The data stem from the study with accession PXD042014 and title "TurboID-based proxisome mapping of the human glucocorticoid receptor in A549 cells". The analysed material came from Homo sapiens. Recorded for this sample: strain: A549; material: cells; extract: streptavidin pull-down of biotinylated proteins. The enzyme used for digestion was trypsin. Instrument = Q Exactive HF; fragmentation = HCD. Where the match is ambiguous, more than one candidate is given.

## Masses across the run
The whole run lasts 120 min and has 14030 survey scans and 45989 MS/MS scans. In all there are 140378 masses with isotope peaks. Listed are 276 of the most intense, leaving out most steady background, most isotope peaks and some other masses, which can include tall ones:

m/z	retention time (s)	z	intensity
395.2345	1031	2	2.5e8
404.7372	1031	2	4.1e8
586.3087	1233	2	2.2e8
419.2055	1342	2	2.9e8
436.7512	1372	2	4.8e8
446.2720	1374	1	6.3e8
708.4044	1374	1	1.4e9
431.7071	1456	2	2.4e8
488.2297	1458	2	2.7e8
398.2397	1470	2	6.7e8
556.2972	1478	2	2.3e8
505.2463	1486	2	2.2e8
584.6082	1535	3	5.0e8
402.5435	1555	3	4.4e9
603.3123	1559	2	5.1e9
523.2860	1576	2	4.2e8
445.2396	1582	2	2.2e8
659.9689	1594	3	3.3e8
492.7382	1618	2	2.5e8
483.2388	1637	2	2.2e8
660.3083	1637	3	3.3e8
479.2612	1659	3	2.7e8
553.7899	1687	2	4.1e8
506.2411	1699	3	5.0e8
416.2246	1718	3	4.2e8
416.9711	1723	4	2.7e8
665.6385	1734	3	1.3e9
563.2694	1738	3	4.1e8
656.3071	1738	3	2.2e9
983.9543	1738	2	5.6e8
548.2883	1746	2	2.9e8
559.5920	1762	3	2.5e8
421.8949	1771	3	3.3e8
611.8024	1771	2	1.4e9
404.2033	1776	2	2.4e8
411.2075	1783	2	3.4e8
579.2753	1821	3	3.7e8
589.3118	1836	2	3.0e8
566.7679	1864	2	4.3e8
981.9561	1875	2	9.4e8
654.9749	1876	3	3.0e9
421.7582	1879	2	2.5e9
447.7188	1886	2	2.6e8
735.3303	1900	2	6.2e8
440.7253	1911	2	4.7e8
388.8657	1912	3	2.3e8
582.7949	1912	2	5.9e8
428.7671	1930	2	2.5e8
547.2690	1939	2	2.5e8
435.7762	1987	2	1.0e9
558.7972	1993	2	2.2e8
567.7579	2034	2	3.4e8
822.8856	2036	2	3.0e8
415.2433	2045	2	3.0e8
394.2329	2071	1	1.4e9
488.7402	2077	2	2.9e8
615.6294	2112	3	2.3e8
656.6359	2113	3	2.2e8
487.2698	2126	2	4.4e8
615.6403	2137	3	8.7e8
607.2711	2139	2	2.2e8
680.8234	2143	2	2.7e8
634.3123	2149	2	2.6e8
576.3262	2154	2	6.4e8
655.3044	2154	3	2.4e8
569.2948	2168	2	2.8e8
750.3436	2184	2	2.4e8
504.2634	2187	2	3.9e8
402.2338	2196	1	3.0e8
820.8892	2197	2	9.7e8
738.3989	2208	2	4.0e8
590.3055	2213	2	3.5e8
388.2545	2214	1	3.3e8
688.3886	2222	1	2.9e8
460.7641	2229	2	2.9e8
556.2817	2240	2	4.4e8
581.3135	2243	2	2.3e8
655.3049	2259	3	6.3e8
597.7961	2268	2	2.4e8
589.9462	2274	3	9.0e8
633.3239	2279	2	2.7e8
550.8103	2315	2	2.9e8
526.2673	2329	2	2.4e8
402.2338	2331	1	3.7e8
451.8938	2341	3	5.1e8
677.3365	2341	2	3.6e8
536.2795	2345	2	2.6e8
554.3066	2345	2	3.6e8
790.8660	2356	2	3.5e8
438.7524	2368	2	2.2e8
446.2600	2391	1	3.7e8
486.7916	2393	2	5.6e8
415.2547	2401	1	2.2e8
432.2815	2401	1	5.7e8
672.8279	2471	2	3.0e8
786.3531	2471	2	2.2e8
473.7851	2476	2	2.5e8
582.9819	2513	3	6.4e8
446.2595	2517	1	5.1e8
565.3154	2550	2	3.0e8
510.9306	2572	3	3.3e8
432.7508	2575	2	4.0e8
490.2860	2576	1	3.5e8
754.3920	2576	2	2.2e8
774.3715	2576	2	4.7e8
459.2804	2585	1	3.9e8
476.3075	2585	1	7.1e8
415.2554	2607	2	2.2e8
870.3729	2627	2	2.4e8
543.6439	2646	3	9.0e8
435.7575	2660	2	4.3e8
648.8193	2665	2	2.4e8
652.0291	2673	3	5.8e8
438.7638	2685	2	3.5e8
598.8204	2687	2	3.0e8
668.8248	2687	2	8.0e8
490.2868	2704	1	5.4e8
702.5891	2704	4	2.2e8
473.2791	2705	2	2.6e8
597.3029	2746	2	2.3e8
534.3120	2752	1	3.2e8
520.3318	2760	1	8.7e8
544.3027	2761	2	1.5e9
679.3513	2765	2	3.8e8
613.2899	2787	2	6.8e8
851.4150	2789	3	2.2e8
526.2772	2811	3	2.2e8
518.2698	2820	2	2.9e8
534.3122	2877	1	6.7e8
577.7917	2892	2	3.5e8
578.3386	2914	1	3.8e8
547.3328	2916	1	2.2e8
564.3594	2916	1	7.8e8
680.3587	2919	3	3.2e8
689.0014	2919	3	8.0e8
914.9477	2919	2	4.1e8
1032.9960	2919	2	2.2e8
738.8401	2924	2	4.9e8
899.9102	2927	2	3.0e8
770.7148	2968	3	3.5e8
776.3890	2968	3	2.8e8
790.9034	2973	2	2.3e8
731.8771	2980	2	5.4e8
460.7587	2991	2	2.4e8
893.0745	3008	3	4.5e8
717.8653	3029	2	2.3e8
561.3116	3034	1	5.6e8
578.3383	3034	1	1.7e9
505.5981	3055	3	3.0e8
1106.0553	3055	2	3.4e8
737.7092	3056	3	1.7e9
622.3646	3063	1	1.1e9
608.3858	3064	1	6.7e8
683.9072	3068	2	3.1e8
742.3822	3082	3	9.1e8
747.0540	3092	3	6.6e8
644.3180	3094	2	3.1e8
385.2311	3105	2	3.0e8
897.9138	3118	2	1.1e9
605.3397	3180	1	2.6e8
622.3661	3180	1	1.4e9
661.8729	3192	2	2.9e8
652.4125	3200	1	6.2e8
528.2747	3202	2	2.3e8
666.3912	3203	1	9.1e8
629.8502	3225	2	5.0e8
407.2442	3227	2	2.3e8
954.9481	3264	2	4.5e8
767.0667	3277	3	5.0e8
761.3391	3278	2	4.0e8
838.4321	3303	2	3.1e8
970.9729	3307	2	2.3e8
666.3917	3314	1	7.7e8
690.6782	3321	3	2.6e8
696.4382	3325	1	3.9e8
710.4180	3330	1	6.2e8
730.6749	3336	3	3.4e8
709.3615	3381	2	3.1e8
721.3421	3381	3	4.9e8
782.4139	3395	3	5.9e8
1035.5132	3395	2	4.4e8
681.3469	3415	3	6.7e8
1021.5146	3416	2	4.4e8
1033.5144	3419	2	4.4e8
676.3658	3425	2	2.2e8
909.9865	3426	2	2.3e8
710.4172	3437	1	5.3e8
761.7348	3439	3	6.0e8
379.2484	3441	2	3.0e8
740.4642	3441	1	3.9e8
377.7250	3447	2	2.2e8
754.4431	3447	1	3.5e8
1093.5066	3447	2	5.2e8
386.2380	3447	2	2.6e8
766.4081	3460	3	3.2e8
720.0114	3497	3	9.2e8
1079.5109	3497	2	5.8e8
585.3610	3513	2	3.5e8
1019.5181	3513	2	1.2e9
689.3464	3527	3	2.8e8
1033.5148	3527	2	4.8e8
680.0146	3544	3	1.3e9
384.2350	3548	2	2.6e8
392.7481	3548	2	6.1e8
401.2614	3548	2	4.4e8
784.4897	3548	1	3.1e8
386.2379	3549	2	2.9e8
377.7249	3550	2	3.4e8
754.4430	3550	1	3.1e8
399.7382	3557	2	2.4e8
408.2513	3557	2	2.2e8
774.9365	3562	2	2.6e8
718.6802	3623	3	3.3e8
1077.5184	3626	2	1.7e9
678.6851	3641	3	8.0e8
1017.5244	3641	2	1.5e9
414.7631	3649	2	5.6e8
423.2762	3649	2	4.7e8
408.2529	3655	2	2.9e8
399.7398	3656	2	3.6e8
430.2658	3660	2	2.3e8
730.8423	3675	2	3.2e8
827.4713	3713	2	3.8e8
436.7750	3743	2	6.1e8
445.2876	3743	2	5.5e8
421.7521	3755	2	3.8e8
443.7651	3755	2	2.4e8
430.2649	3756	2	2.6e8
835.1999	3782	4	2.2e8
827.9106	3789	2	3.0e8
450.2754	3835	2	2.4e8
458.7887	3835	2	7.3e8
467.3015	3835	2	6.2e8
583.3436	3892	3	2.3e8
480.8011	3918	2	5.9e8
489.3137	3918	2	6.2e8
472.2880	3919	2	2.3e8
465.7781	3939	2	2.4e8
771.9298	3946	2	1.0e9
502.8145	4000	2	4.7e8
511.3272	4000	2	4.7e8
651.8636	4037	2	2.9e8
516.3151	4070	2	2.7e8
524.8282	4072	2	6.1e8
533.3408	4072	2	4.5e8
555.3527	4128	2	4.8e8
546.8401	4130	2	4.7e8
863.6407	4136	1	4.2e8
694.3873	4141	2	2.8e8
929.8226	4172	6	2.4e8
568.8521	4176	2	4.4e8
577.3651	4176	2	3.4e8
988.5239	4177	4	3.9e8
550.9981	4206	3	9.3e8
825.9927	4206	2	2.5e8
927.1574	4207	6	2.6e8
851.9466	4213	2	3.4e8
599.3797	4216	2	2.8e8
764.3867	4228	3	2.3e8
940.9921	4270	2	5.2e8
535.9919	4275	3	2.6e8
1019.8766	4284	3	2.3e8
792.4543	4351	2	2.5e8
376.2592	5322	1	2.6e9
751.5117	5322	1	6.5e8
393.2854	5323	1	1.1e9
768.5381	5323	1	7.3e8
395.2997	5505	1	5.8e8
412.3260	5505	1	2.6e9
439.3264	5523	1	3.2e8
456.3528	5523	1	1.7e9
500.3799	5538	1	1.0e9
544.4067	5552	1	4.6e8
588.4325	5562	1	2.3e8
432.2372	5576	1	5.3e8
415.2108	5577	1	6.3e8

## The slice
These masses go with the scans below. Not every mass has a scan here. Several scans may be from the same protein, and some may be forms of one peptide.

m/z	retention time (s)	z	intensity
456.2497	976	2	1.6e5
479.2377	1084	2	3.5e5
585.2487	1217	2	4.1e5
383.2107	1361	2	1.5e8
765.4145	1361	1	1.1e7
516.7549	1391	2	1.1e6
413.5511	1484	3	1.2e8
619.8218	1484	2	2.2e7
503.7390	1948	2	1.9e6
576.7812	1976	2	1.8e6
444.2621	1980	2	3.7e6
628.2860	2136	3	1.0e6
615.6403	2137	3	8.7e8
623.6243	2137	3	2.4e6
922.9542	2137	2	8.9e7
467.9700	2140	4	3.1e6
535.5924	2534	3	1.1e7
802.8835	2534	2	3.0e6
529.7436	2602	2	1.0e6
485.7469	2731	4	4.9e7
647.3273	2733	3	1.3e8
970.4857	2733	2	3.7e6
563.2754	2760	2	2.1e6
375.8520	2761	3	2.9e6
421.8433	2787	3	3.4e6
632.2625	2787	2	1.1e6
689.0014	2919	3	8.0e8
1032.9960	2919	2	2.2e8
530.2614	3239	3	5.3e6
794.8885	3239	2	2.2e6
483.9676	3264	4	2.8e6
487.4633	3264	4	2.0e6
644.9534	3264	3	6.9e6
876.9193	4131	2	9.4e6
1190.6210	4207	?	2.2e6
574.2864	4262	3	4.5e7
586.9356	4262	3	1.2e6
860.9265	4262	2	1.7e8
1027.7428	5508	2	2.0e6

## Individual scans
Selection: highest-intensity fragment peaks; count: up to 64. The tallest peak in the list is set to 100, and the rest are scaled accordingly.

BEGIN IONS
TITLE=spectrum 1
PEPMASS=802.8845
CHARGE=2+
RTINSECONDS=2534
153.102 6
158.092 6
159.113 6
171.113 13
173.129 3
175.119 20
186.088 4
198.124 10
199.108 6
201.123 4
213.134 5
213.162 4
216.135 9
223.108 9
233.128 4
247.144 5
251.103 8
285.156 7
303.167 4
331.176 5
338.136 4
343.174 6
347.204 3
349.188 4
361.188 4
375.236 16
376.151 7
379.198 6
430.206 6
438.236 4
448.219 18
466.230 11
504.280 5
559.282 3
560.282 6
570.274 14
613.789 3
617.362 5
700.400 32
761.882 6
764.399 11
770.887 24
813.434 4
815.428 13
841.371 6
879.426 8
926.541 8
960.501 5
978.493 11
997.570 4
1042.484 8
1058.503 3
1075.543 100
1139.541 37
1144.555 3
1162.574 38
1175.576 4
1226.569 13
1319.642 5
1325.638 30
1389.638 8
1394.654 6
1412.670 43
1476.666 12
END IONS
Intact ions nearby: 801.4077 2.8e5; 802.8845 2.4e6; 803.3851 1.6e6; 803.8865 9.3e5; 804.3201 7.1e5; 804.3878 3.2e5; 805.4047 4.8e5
What each peak is:
y1-NH3 158.092
y1 175.119
b2-H2O 198.124
b2-NH3 199.108
b2 216.135
int SYS 338.136
b3-H2O 361.188
y3 375.236
int PYD 376.151
b3 379.198
a4 438.236
b4-H2O 448.219
b4 466.230
y4 504.280
y9++ 570.274
y10++ 613.789
y5 617.362
y6-CH4SO 700.400
y6 764.399
parent-CH4SO++ 770.887
y7-CH4SO 815.428
b7 841.371
y7 879.426
y8-CH4SO 978.493
y8 1042.484
y9-CH4SO 1075.543
y9 1139.541
y10-CH4SO 1162.574
y10 1226.569
y11-CH4SO 1325.638
y11 1389.638
y12-CH4SO 1412.670
y12 1476.666
ID: KSYSPYDM(ox)LESIR
Assignment confidence: 99%

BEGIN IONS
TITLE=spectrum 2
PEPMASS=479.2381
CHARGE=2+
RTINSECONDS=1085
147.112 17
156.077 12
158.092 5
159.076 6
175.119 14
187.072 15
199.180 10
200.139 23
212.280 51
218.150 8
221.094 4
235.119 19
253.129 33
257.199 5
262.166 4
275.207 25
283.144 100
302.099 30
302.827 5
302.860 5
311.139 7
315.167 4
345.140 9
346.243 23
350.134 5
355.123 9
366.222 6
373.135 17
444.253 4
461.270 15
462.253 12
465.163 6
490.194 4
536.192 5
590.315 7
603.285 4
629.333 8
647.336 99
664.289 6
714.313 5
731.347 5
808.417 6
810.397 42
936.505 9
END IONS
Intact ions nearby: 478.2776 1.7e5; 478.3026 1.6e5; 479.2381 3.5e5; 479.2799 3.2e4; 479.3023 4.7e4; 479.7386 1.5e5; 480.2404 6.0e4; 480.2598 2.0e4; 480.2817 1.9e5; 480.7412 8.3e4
What each peak is:
y1 147.112
int GE-CO 159.076
int GE 187.072
int AK 200.139
int YG 221.094
y2-H2O 257.199
y2 275.207
a2 283.144
int GED 302.099
b2 311.139
y6-H2O++ 315.167
y3 346.243
int YGE 350.134
int GEDA 373.135
y4 461.270
int YGED 465.163
y5 590.315
y6 647.336
y7 810.397
ID: FYGEDAKK
Assignment confidence: 99%

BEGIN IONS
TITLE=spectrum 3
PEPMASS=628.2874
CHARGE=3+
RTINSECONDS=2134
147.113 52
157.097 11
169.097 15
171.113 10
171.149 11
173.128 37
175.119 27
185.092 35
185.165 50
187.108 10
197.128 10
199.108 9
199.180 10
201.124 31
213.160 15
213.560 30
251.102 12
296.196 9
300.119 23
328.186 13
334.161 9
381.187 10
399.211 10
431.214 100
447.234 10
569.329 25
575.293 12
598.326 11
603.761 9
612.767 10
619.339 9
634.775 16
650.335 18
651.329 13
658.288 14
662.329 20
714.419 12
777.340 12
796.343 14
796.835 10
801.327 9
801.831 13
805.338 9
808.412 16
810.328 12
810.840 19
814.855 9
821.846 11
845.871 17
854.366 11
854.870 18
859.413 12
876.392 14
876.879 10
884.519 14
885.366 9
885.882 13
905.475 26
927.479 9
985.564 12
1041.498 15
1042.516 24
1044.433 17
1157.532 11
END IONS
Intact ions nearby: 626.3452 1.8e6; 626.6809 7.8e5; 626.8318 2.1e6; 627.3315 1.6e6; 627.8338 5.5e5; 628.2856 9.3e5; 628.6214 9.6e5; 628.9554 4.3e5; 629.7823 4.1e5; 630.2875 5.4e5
What each peak is:
y1 147.113
a2 173.128
y4-NH3++ 187.108
b2 201.124
b3-H2O 296.196
y8 808.412
b16-H2O++ 810.328
y17-H2O++ 876.392
y17-NH3++ 876.879
y9 905.475
ID: LSLEGDHSTPPSAYGSVK, carrying a calcium ion in place of two protons (+37.947 Da) at an undetermined site
Assignment confidence: 40%

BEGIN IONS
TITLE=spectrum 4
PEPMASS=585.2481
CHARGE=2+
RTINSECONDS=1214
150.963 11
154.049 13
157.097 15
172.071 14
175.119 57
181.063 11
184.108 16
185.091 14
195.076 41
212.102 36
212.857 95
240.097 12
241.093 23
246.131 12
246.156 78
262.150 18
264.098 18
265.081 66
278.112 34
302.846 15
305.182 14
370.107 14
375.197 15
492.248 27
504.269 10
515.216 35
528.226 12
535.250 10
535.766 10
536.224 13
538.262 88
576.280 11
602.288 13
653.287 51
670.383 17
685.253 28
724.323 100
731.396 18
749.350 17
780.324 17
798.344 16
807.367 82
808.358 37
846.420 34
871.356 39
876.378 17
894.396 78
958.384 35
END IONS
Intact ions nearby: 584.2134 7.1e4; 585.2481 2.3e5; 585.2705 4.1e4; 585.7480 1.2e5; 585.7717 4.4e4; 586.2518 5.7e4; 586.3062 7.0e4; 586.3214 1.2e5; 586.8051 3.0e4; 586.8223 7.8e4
What each peak is:
y1 175.119
a2 184.108
b2-NH3 195.076
b2 212.102
y2 246.156
y3 375.197
y9++ 528.226
y4 538.262
y5 653.287
y6 724.323
y7 871.356
y8-CH4SO 894.396
y8 958.384
ID: NPSM(ox)ADYEAR
Assignment confidence: 99%

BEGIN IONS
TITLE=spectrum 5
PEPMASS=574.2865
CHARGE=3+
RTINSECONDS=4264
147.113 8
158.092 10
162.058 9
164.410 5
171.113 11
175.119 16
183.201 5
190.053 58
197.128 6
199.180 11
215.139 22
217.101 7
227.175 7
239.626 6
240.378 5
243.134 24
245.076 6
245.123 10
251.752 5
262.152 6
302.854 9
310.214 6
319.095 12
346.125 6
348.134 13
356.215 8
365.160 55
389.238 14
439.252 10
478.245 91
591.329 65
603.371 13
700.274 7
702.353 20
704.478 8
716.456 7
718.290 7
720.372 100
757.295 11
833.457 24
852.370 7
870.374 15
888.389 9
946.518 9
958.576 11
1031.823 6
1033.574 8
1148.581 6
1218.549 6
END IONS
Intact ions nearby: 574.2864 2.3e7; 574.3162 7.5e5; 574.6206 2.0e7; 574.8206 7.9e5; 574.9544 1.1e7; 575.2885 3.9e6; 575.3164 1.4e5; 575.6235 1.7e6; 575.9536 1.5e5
What each peak is:
y1-NH3 158.092
b2 171.113
y1 175.119
int LI-CO 199.180
int IE-CO 215.139
int IC 217.101
int LI 227.175
y4++ 239.626
int IE 243.134
int DE 245.076
y2-NH3 245.123
y2 262.152
int TDE 346.125
y3-NH3 348.134
int LIE 356.215
y3 365.160
y4 478.245
y5 591.329
y6-H2O 702.353
y6 720.372
b8-H2O 757.295
y7 833.457
b9 888.389
y9 1033.574
ID: GLGTDEDSLIEIICSR
Assignment confidence: 99%

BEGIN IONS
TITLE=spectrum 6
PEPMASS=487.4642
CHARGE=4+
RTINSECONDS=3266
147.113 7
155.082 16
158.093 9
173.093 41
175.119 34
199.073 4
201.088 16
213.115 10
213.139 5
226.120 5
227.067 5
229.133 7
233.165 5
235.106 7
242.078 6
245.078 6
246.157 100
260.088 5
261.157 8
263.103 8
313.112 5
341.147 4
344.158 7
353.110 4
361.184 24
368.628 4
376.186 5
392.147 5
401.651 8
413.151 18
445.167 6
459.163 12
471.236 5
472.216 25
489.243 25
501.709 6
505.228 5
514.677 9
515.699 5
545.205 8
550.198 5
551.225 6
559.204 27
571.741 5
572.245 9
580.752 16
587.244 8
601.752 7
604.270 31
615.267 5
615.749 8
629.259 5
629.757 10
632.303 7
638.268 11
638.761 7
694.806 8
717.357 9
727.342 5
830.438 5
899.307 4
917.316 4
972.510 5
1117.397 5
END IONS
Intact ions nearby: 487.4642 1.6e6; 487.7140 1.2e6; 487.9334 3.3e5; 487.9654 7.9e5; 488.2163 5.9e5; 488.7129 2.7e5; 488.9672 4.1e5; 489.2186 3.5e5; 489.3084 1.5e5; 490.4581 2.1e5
What each peak is:
y1-NH3 158.093
a2 173.093
y1 175.119
b2 201.088
int ED-H2O 227.067
y2-NH3 229.133
int DGS-H2O 242.078
int ED 245.078
y2 246.157
int DGS 260.088
y3-NH3 344.158
y3 361.184
y4-H2O 471.236
y4-NH3 472.216
y4 489.243
y5-NH3 587.244
y5 604.270
y10-H2O++ 629.259
y10++ 638.268
y11++ 694.806
y6 717.357
y7 830.438
b10 1117.397
ID: AEDGSVIDYELIDQDAR + a calcium ion in place of two protons (+37.947 Da) (site open)
Assignment confidence: 90%

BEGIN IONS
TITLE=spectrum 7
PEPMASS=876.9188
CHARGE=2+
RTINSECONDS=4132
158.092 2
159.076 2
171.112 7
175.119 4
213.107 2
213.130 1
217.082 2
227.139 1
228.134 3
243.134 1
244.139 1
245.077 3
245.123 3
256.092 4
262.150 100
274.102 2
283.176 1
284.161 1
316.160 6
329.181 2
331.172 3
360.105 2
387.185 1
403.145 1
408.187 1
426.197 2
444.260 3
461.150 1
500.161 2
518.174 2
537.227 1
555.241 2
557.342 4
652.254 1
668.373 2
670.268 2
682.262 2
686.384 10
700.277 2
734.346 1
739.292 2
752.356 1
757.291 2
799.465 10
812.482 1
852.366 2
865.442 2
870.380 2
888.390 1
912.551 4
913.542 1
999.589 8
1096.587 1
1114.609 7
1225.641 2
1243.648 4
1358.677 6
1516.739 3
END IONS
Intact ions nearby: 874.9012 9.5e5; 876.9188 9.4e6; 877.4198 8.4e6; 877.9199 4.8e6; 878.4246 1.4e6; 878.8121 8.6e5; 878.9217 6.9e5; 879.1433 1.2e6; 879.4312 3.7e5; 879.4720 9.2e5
What each peak is:
y1-NH3 158.092
int GT 159.076
b2 171.112
y1 175.119
int TD 217.082
b3 228.134
int IE 243.134
y2-H2O 244.139
int DE 245.077
y2-NH3 245.123
int GTD-H2O 256.092
y2 262.150
int GTD 274.102
b4 329.181
int DED 360.105
int LGTD 387.185
int GTDE 403.145
b5-H2O 426.197
int TDED 461.150
b6-H2O 555.241
b7-H2O 670.268
y6-H2O 734.346
y6 752.356
b8-H2O 757.291
y7 865.442
b9-H2O 870.380
b9 888.390
ID: GLGTDEDSLIEIIC(diox)SR
Assignment confidence: 35%

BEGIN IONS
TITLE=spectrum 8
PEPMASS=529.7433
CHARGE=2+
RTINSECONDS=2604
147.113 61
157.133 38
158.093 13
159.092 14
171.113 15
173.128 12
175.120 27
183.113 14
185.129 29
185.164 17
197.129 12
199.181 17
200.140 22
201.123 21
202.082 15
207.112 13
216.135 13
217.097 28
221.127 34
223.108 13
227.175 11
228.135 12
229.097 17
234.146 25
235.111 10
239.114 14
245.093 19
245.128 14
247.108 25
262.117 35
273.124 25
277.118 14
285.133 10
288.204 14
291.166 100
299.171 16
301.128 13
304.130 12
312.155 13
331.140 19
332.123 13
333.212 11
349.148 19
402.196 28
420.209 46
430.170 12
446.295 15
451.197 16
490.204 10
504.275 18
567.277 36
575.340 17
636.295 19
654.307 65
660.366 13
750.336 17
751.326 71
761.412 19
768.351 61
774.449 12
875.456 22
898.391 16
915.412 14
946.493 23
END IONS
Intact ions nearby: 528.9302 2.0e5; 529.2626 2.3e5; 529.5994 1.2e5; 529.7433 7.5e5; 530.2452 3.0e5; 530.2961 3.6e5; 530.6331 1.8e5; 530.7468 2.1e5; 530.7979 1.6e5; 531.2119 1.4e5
What each peak is:
y1 147.113
int NS 202.082
y2-H2O 216.135
y2 234.146
int FN 262.117
b2-H2O 273.124
int FE 277.118
y3 291.166
int FNS-H2O 331.140
int FNS 349.148
y4-H2O 402.196
y4 420.209
y5 567.277
y6-H2O 636.295
y6 654.307
y7-H2O 750.336
y7-NH3 751.326
y7 768.351
y8-NH3 898.391
y8 915.412
ID: (ac)-TFNSFEGSK
Assignment confidence: 99%

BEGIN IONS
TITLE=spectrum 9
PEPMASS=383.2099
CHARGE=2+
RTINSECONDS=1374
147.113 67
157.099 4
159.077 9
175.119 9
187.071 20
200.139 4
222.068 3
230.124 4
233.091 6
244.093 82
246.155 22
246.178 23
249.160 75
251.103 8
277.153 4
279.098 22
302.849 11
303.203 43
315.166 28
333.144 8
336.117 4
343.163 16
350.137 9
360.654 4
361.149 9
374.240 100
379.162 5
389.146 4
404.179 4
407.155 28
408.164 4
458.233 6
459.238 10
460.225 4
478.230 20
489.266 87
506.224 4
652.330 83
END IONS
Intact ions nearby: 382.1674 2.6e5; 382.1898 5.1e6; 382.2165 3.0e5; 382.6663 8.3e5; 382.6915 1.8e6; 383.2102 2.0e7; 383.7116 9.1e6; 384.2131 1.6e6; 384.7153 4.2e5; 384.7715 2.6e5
What each peak is:
y1 147.113
int GV 157.099
int DA-CO 159.077
int DA 187.071
int DAG 244.093
y2 246.178
a2 249.160
int YD-CO 251.103
b2 277.153
int YD 279.098
y3 303.203
int DAGV 343.163
int YDA 350.137
y4 374.240
int YDAG 407.155
y5 489.266
y6 652.330
ID: LYDAGVK
Assignment confidence: 99%

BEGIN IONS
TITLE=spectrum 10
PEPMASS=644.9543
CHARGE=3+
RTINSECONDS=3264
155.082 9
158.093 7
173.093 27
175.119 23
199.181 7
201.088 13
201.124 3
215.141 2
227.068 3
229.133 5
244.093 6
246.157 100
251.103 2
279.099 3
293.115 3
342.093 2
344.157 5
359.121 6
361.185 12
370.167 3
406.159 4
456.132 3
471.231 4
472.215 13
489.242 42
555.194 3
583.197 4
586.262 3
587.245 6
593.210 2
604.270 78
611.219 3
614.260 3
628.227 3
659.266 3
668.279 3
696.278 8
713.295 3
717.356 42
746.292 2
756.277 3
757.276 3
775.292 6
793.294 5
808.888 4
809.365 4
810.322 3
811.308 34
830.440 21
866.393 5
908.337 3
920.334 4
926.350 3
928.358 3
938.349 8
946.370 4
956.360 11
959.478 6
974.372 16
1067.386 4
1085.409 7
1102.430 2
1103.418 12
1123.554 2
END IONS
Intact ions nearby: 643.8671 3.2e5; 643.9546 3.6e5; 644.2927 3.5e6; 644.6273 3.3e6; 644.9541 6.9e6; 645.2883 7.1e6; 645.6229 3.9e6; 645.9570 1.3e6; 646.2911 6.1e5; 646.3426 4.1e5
What each peak is: nothing assigned
ID: not identified

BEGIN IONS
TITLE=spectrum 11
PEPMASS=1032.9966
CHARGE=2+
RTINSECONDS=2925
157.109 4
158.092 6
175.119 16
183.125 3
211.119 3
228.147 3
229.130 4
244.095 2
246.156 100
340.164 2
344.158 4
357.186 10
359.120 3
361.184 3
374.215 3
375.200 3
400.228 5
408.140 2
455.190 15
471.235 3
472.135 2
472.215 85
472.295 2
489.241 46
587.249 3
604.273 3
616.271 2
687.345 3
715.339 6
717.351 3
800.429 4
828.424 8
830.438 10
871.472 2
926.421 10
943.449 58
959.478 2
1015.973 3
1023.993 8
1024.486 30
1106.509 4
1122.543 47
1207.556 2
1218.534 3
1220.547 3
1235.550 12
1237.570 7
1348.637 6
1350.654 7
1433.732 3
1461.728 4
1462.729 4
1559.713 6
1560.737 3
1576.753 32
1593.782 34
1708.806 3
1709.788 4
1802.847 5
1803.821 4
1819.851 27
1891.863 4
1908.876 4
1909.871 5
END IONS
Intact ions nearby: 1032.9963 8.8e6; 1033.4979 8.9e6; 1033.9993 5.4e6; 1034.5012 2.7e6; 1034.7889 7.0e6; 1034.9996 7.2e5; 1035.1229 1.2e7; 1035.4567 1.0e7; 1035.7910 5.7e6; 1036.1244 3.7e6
Relative to scan 6, this peptide measures about 118.15 Da heavier. Shared peaks include scan 6's y1, y2, y3, y4, y5, y6 and y7. Moved by the same mass: scan 6's b10 to 1235.550 (b11 here).
What each peak is:
y1-H2O 157.109
y1-NH3 158.092
y1 175.119
b2-NH3 211.119
b2 228.147
y2-NH3 229.130
int DQ 244.095
y2 246.156
b3-NH3 340.164
y3-NH3 344.158
b3 357.186
int DQD 359.120
y3 361.184
int DYE 408.140
b4-NH3 455.190
y4-H2O 471.235
b4 472.215
y4 489.241
y5-NH3 587.249
y5 604.273
b6 616.271
a7 687.345
b7 715.339
y6 717.351
a8 800.429
b8 828.424
y7 830.438
b9-NH3 926.421
b9 943.449
y8 959.478
parent-H2O++ 1023.993
parent-NH3++ 1024.486
b10 1106.509
y9 1122.543
a11 1207.556
b11-NH3 1218.534
y10-NH3 1220.547
b11 1235.550
y10 1237.570
b12 1348.637
y11 1350.654
a13 1433.732
b13 1461.728
b13 isotope 1462.729
b14-NH3 1559.713
b14 1576.753
y14 1593.782
y15 1708.806
b16 1819.851
y17-NH3 1891.863
y17 1908.876
y17 isotope 1909.871
ID: RAEDGSVIDYELIDQDAR
Assignment confidence: 99%

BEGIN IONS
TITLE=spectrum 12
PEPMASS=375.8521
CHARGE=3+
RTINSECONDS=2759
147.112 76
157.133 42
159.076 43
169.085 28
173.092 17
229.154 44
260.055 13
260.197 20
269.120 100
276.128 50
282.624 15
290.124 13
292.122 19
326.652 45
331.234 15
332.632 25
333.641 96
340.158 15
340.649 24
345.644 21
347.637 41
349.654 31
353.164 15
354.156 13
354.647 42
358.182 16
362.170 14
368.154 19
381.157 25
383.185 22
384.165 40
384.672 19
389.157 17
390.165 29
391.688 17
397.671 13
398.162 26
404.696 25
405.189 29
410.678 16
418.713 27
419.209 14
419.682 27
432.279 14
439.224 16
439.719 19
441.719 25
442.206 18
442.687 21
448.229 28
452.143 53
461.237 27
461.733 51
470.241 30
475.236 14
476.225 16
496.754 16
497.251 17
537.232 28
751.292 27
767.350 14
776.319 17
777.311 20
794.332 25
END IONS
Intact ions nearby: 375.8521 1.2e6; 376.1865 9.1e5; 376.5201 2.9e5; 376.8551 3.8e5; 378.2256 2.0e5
What each peak is:
y1 147.112
a2 159.076
y2 260.197
y3 331.234
y7-H2O++ 404.696
y7-NH3++ 405.189
y4 432.279
y8-H2O++ 461.237
y8-NH3++ 461.733
y8++ 470.241
y9-H2O++ 496.754
y9-NH3++ 497.251
b7-H2O 777.311
ID: DALNIETAIK + a calcium ion in place of two protons (+37.947 Da) (site open)
Assignment confidence: 90%

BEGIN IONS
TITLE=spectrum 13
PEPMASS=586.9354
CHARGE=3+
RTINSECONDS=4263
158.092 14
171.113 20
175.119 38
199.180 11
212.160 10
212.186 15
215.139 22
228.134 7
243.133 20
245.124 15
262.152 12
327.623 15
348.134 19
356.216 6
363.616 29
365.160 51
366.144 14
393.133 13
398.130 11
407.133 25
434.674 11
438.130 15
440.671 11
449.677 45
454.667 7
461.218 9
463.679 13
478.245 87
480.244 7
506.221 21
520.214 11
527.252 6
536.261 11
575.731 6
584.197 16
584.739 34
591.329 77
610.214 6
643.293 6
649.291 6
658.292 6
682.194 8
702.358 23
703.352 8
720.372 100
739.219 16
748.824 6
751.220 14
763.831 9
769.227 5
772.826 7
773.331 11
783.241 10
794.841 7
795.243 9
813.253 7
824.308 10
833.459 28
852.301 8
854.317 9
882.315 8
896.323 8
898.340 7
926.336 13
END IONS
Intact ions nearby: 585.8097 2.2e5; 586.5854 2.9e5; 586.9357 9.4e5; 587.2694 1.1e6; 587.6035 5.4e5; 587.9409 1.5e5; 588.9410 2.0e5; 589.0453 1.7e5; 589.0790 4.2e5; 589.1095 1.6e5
Compared with scan 5, the neutral mass is about 37.95 Da heavier. The peaks in common include that scan's b2, y1, y2, y3, y4, y5, y6 and y7. Moved by the same mass: scan 5's b9 to 926.336.
What each peak is:
y1-NH3 158.092
b2 171.113
y1 175.119
int IE-CO 215.139
b3 228.134
int IE 243.133
y2-NH3 245.124
y2 262.152
y3-NH3 348.134
int LIE 356.216
y3 365.160
y4-NH3 461.218
y4 478.245
y5 591.329
y11-H2O++ 649.291
y11++ 658.292
y6-H2O 702.358
y6 720.372
y14++ 794.841
b8-H2O 795.243
b8 813.253
y7 833.459
b9 926.336
ID: GLGTDEDSLIEIICSR with a calcium ion in place of two protons (+37.947 Da); the site is not settled
Assignment confidence: 90%

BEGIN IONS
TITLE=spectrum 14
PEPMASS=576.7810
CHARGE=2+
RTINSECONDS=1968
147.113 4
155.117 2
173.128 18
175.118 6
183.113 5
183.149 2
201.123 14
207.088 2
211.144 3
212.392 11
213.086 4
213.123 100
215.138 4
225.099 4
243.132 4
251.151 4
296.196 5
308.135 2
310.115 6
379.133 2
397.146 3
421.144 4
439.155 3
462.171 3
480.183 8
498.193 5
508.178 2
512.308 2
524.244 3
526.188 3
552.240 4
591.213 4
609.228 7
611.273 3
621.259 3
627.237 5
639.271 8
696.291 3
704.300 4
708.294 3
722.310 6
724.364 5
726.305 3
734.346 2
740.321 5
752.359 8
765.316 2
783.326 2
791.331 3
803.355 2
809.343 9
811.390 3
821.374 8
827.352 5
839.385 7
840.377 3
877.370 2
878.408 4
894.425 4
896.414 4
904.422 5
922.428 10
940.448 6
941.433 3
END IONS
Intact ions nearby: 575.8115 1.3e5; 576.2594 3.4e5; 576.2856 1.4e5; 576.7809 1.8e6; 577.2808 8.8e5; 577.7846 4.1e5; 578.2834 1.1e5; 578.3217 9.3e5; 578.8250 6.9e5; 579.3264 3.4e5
What each peak is:
a2 173.128
b2-H2O 183.113
b2 201.123
int HS-H2O 207.088
y2 213.123
int LE-CO 215.138
int HS 225.099
int LE 243.132
b3-H2O 296.196
int GDH 310.115
int GDHS 397.146
int EGDH 439.155
a7 724.364
b7-H2O 734.346
b7 752.359
a8 811.390
b8-H2O 821.374
b8 839.385
b9-H2O 922.428
b9 940.448
ID: LSLEGDHSTPP
Assignment confidence: 60%

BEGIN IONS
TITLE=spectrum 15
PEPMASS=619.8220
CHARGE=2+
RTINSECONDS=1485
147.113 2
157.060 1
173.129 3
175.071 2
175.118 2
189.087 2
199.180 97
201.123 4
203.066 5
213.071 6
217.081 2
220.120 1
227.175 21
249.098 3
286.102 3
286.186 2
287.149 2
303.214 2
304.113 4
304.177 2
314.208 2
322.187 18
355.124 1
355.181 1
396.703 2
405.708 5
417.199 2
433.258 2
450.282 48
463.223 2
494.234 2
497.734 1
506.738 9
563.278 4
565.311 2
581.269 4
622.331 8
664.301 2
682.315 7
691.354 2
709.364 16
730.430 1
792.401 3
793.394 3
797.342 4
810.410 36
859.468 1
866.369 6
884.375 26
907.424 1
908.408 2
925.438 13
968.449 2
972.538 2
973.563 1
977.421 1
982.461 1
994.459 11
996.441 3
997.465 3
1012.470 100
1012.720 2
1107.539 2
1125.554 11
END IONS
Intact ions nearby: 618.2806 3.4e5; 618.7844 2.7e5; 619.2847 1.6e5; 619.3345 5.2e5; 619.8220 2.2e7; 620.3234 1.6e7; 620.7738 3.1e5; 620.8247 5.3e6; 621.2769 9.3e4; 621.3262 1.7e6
What each peak is:
y1 147.113
int IS-CO 173.129
int SD-CO 175.071
int TS 189.087
a2 199.180
int IS 201.123
int SD 203.066
int DT 217.081
b2 227.175
int SDT-H2O 286.102
y2-NH3 286.186
y2 303.214
int SDT 304.113
int FR 304.177
b3 314.208
y6++ 355.181
y7-H2O++ 396.703
y7++ 405.708
int ISDT 417.199
y3-NH3 433.258
y3 450.282
y8++ 463.223
y9-H2O++ 497.734
y9++ 506.738
y10++ 563.278
y4 565.311
y5 622.331
y6-H2O 691.354
y6 709.364
y7-H2O 792.401
y7 810.410
y8-H2O 907.424
y8-NH3 908.408
y8 925.438
y9-H2O 994.459
y9 1012.470
y10-H2O 1107.539
y10 1125.554
ID: IISDTSGDFRK
Assignment confidence: 99%

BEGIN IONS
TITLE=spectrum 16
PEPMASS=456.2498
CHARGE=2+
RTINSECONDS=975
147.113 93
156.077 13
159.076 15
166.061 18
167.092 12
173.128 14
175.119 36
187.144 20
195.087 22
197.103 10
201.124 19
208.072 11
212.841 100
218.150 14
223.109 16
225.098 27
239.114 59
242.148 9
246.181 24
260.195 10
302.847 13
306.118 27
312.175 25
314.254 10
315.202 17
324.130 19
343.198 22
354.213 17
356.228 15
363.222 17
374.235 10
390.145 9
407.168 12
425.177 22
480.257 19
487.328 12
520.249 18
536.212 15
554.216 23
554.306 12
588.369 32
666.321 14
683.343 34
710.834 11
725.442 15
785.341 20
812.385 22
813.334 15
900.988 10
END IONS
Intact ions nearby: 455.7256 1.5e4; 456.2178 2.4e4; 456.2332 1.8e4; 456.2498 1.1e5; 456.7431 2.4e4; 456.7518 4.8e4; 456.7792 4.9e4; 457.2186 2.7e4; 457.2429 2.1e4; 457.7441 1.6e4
What each peak is:
y1 147.113
a2 159.076
y2 246.181
b3-H2O 306.118
b3 324.130
int TLQ 343.198
y6-H2O++ 354.213
y3-H2O 356.228
y6++ 363.222
y3 374.235
b4-H2O 407.168
b4 425.177
int HTLQ 480.257
y4 487.328
b5-H2O 520.249
y5 588.369
b6 666.321
y6 725.442
ID: GEHTLQVK
Assignment confidence: 99%

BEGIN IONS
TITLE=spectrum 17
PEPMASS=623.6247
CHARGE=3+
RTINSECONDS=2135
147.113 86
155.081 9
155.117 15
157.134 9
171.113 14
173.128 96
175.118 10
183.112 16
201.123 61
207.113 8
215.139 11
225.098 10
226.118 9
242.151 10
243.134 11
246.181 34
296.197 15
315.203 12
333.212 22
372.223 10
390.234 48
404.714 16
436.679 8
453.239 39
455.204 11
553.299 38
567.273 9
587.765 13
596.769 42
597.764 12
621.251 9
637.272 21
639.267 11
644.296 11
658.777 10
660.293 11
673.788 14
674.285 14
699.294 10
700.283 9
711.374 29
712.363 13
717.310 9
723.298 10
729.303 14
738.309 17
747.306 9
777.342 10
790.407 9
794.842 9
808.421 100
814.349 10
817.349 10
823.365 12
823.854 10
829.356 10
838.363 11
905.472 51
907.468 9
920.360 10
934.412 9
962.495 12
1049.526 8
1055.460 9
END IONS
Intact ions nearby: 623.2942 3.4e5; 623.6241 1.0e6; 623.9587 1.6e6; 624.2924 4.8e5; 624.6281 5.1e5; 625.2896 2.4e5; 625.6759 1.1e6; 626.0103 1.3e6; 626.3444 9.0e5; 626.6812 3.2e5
What each peak is:
y1 147.113
a2 173.128
b2-H2O 183.112
b2 201.123
int HS 225.098
y2 246.181
b3-H2O 296.197
y3-H2O 315.203
y3 333.212
y4-H2O 372.223
y4 390.234
y8++ 404.714
y9++ 453.239
y5 553.299
b6-H2O 621.251
y7 711.374
y8-H2O 790.407
y8 808.421
y9 905.472
ID: LSLEGDHSTPPSAYGSVK plus an aluminium ion in place of three protons (+23.958 Da), site not determined
Assignment confidence: 90%

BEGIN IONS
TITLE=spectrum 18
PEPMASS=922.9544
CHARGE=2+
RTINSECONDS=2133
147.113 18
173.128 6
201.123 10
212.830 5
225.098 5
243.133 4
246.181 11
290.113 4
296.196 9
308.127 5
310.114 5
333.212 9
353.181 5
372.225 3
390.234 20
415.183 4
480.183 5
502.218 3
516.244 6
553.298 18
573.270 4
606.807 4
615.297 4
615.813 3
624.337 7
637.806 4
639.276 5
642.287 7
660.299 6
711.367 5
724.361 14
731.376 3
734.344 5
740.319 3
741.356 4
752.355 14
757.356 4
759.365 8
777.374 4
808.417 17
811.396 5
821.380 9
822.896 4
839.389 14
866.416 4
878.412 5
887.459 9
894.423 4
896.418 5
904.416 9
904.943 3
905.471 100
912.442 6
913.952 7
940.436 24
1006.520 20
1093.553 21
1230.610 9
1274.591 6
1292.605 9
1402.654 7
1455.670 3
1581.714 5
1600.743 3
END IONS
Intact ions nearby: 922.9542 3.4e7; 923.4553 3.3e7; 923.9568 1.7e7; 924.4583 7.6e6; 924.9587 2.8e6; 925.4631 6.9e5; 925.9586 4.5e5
Against scan 17, the neutral mass is about 23.96 Da lighter. Recurring here: that scan's y1, y2, y3, y4, y5, y7, y8 and y9.
What each peak is:
y1 147.113
a2 173.128
b2 201.123
int HS 225.098
int LE 243.133
y2 246.181
b3-H2O 296.196
int GDH 310.114
y3 333.212
int PPSA 353.181
y4-H2O 372.225
y4 390.234
int LEGD 415.183
int PPSAY 516.244
y5 553.298
int PPSAYG 573.270
y12-H2O++ 606.807
b6 615.297
y12++ 615.813
y6 624.337
b13-H2O++ 637.806
y7 711.367
a7 724.361
b7-H2O 734.344
b7 752.355
y15-H2O++ 757.356
y8 808.417
a8 811.396
b8-H2O 821.380
y16++ 822.896
b8 839.389
y17++ 866.416
y9-H2O 887.459
y9 905.471
a9 912.442
parent-H2O++ 913.952
b9 940.436
y10 1006.520
y11 1093.553
y12 1230.610
b13-H2O 1274.591
b13 1292.605
y14 1402.654
b14 1455.670
b16-H2O 1581.714
ID: LSLEGDHSTPPSAYGSVK
Assignment confidence: 99%

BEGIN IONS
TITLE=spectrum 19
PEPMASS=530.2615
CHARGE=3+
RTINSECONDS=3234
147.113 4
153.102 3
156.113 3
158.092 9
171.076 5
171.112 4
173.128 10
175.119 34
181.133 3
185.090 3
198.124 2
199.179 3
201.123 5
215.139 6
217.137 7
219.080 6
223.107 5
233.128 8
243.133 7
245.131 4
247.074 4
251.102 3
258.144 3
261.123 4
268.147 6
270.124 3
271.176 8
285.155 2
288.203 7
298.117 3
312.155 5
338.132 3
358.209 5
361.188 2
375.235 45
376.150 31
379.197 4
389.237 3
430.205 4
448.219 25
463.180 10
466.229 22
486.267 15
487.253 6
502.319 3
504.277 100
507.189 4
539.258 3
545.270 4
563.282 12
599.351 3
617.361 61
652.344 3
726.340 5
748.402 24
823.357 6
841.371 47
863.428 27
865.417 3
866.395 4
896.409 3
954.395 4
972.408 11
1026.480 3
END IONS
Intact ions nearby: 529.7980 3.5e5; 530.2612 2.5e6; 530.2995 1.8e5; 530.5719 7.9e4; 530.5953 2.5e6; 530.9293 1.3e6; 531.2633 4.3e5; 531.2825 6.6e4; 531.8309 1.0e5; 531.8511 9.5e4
Compared with scan 1, this peptide measures about 15.99 Da lighter. Recurring here: that scan's b3, b4, b7, y1, y3, y4 and y5. Shifted by that mass: that scan's y6 to 748.402, y7 to 863.428.
What each peak is:
y1-NH3 158.092
int SI-CO 173.128
y1 175.119
int SP 185.090
b2-H2O 198.124
int SI 201.123
int LE-CO 215.139
int ML-CO 217.137
int DM-CO 219.080
int SY-CO 223.107
int PY-CO 233.128
int LE 243.133
int ML 245.131
int DM 247.074
int SY 251.102
int PY 261.123
y2-NH3 271.176
y2 288.203
int SYS 338.132
y3-NH3 358.209
b3-H2O 361.188
y3 375.235
int PYD 376.150
b3 379.197
b4-H2O 448.219
int SPYD 463.180
b4 466.229
y4-H2O 486.267
y4-NH3 487.253
y4 504.277
int PYDM 507.189
b5-H2O 545.270
b5 563.282
y5-H2O 599.351
y5 617.361
b6 726.340
y6 748.402
b7-H2O 823.357
b7 841.371
y7 863.428
b8-H2O 954.395
b8 972.408
ID: KSYSPYDMLESIR
Assignment confidence: 99%

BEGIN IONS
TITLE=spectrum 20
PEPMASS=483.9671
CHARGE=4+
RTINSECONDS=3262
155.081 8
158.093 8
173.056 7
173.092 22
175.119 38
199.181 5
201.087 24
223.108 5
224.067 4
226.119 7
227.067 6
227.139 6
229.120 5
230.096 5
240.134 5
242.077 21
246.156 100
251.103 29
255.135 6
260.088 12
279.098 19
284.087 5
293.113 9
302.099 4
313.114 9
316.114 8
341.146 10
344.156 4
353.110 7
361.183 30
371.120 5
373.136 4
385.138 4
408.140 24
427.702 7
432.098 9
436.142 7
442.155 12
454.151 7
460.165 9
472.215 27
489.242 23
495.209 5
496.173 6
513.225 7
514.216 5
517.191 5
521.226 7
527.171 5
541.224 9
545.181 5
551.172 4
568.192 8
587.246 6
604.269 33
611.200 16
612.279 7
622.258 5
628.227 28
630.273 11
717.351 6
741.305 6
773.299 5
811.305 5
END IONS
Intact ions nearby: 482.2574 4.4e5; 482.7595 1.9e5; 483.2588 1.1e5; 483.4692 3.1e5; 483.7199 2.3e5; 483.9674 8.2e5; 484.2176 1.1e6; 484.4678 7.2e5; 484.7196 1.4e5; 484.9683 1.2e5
Against scan 6, the neutral mass is about 13.99 Da lighter. Recurring here: that scan's b2, y1, y2, y3 and y4.
What each peak is:
y1-NH3 158.093
int DG 173.056
a2 173.092
y1 175.119
b2 201.087
int ID 229.120
int DGS-H2O 242.077
y2 246.156
int DY-CO 251.103
int DGS 260.088
int DY 279.098
int EDG-H2O 284.087
int YE 293.113
int EDG 302.099
b3 316.114
y3-NH3 344.156
y3 361.183
b4 373.136
int DYE 408.140
y7++ 427.702
b5-H2O 442.155
b5 460.165
y4-NH3 472.215
y4 489.242
int IDYE 521.226
b6-H2O 541.224
y5-NH3 611.200
y10-H2O++ 622.258
y5 628.227
y6 741.305
ID: AEDGSVIDYELIDQDAR + an aluminium ion in place of three protons (+23.958 Da) (site open)
Assignment confidence: 90%

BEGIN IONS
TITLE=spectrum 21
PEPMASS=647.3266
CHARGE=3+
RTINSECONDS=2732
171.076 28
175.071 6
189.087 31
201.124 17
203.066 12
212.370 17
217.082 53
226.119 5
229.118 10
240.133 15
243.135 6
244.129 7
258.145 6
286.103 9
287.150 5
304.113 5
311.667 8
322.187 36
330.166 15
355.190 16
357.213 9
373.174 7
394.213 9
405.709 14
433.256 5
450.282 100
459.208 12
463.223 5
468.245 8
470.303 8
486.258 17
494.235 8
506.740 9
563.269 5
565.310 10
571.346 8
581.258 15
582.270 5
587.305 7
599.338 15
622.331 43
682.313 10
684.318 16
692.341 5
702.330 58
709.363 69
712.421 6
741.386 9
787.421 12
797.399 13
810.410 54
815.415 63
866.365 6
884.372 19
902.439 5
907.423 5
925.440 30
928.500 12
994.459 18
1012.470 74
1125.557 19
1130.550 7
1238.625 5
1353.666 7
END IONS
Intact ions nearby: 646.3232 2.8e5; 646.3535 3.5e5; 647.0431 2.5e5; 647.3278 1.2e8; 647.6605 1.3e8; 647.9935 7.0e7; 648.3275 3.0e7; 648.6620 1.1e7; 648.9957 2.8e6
Compared with scan 15, this peptide measures about 701.33 Da heavier. Shared peaks include that scan's y6, y7, y7++, y8, y8++, y9, y9++ and y10. Shifted by that mass: that scan's b2 to 928.500 (b8 here).
What each peak is:
int SD-CO 175.071
a2 189.087
int IS 201.124
int SD 203.066
b2 217.082
int DL 229.118
int EK-H2O 240.133
int LE 243.135
int KD 244.129
int EK 258.145
int SDT-H2O 286.103
int SDT 304.113
y5++ 311.667
b3 330.166
int KDI 357.213
int EKD 373.174
y7++ 405.709
y3-NH3 433.256
y3 450.282
b4 459.208
y8++ 463.223
int DLEK 486.258
y9++ 506.740
y4 565.310
b5 587.305
y5 622.331
b6-H2O 684.318
y6-NH3 692.341
b6 702.330
y6 709.363
y13++ 741.386
a7 787.421
b7-H2O 797.399
y7 810.410
b7 815.415
y8-H2O 907.423
y8 925.440
b8 928.500
y9-H2O 994.459
y9 1012.470
y10 1125.557
b10 1130.550
y12 1353.666
ID: TDLEKDIISDTSGDFRK
Assignment confidence: 99%

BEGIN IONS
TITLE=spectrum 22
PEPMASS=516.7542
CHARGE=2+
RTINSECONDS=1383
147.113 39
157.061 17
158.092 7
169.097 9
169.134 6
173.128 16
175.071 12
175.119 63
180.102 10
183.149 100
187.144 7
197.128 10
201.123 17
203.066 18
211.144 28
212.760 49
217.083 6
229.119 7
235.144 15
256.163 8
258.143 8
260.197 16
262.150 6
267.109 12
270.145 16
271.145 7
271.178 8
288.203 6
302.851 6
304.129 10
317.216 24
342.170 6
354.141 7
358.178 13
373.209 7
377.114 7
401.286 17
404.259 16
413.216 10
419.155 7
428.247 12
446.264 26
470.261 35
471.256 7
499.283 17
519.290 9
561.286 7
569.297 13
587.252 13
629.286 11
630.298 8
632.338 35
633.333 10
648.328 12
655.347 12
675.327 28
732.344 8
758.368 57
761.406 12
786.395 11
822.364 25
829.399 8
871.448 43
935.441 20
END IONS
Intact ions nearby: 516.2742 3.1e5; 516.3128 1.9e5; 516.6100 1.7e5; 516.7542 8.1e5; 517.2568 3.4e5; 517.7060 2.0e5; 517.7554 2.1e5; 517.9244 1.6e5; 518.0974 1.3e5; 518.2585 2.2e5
What each peak is:
y1 147.113
a2 183.149
b2 211.144
y2 260.197
y3 317.216
b3 358.178
int M(ox)ND 377.114
y4-H2O 428.247
y4 446.264
y5 561.286
b5 587.252
y6 675.327
y7-CH4SO 758.368
y7 822.364
y8-CH4SO 871.448
y8 935.441
ID: PLM(ox)NDEGLK
Assignment confidence: 99%

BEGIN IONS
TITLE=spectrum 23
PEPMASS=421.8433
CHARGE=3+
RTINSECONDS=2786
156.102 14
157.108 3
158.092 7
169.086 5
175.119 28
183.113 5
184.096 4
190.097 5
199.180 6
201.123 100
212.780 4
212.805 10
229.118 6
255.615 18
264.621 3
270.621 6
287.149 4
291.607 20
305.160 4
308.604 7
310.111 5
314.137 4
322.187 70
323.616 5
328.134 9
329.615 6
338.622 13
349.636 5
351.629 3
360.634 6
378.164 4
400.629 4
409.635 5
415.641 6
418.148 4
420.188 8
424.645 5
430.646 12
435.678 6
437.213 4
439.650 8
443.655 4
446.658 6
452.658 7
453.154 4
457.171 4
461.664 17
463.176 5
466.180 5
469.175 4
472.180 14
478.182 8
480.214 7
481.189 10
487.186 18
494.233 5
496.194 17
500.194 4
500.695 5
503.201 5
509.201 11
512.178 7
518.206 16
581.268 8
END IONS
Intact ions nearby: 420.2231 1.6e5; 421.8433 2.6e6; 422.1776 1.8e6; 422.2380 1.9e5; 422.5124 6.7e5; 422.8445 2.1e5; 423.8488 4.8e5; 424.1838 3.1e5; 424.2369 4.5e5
What each peak is:
y1-H2O 157.108
y1-NH3 158.092
y1 175.119
a2 201.123
b2 229.118
y2-NH3 305.160
y2 322.187
y7-NH3++ 409.635
y7++ 418.148
y3-NH3 420.188
y3 437.213
y8-H2O++ 452.658
y8-NH3++ 453.154
y8++ 461.664
y4 494.233
y9-H2O++ 509.201
y9++ 518.206
y5 581.268
ID: DIISDTSGDFR and a calcium ion in place of two protons (+37.947 Da), position not fixed by the fragments
Assignment confidence: 90%

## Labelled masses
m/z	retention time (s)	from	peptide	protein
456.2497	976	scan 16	GEHTLQVK	SMCHD1
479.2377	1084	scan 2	FYGEDAKK	ALDH3A1
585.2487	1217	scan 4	NPSM(ox)ADYEAR	XIAP
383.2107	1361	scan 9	LYDAGVK	ANXA2 (or a close relative)
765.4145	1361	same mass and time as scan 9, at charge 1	LYDAGVK	ANXA2 (or a close relative)
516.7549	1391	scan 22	PLM(ox)NDEGLK	ALDH3A1
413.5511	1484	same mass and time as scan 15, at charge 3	IISDTSGDFRK	ANXA2 (or a close relative)
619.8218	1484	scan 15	IISDTSGDFRK	ANXA2 (or a close relative)
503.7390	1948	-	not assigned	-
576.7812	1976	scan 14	LSLEGDHSTPP (uncertain)	ANXA2 (or a close relative), if the peptide is right
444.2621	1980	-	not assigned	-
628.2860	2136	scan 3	LSLEGDHSTPPSAYGSVK, carrying a calcium ion in place of two protons (+37.947 Da) at an undetermined site (only a guess)	ANXA2 (or a close relative), if the peptide is right
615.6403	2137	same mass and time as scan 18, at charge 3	LSLEGDHSTPPSAYGSVK	ANXA2 (or a close relative)
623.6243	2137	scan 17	LSLEGDHSTPPSAYGSVK with an aluminium ion in place of three protons (+23.958 Da) (unlocalised)	ANXA2 (or a close relative)
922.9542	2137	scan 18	LSLEGDHSTPPSAYGSVK	ANXA2 (or a close relative)
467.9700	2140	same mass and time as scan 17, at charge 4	LSLEGDHSTPPSAYGSVK with an aluminium ion in place of three protons (+23.958 Da); the site is not settled	ANXA2 (or a close relative)
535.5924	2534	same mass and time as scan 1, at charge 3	KSYSPYDM(ox)LESIR	ANXA2 (or a close relative)
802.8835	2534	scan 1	KSYSPYDM(ox)LESIR	ANXA2 (or a close relative)
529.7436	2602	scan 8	(ac)-TFNSFEGSK	XIAP
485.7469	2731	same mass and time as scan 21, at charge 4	TDLEKDIISDTSGDFRK	ANXA2 (or a close relative)
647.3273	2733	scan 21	TDLEKDIISDTSGDFRK	ANXA2 (or a close relative)
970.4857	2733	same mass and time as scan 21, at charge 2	TDLEKDIISDTSGDFRK	ANXA2 (or a close relative)
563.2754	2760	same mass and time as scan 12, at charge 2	DALNIETAIK with a calcium ion in place of two protons (+37.947 Da) (unlocalised)	ANXA2 (or a close relative)
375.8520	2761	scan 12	DALNIETAIK with a calcium ion in place of two protons (+37.947 Da); the site is not settled	ANXA2 (or a close relative)
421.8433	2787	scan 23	DIISDTSGDFR, carrying a calcium ion in place of two protons (+37.947 Da) at an undetermined site	ANXA2 (or a close relative)
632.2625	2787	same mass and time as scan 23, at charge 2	DIISDTSGDFR and a calcium ion in place of two protons (+37.947 Da), position not fixed by the fragments	ANXA2 (or a close relative)
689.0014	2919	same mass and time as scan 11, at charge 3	RAEDGSVIDYELIDQDAR	ANXA2
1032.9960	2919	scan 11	RAEDGSVIDYELIDQDAR	ANXA2
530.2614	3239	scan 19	KSYSPYDMLESIR	ANXA2 (or a close relative)
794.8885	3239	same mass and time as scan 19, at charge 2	KSYSPYDMLESIR	ANXA2 (or a close relative)
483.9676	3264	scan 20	AEDGSVIDYELIDQDAR with an aluminium ion in place of three protons (+23.958 Da) (unlocalised)	ANXA2
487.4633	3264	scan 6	AEDGSVIDYELIDQDAR, carrying a calcium ion in place of two protons (+37.947 Da) at an undetermined site	ANXA2
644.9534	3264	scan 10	not assigned	-
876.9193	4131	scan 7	GLGTDEDSLIEIIC(diox)SR (only a guess)	ANXA2 (or a close relative), if the peptide is right
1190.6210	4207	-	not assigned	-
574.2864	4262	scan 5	GLGTDEDSLIEIICSR	ANXA2 (or a close relative)
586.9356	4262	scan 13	GLGTDEDSLIEIICSR, carrying a calcium ion in place of two protons (+37.947 Da) at an undetermined site	ANXA2 (or a close relative)
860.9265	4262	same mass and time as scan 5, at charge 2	GLGTDEDSLIEIICSR	ANXA2 (or a close relative)
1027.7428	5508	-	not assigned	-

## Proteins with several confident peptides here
- Scans 1, 5, 6, 9, 11, 12, 13, 15, 17, 18, 19, 20, 21 and 23: 10 peptides of Annexin A2 (ANXA2, P07355). These scans cover residues 11-28, 38-47, 120-135, 153-169, 179-196, 198-204 and 233-245 of its 339 residues. 8 of the peptides could also come from a close relative. Scans 3, 7 and 14 may belong here too.
- Scans 2 and 22: 2 peptides of Aldehyde dehydrogenase, dimeric NADP-preferring (ALDH3A1, P30838). These scans cover residues 271-278 and 432-440 of its 453 residues.
- Scans 4 and 8: 2 peptides of E3 ubiquitin-protein ligase XIAP (XIAP, P98170). These scans cover residues 2-10 and 259-268 of its 497 residues.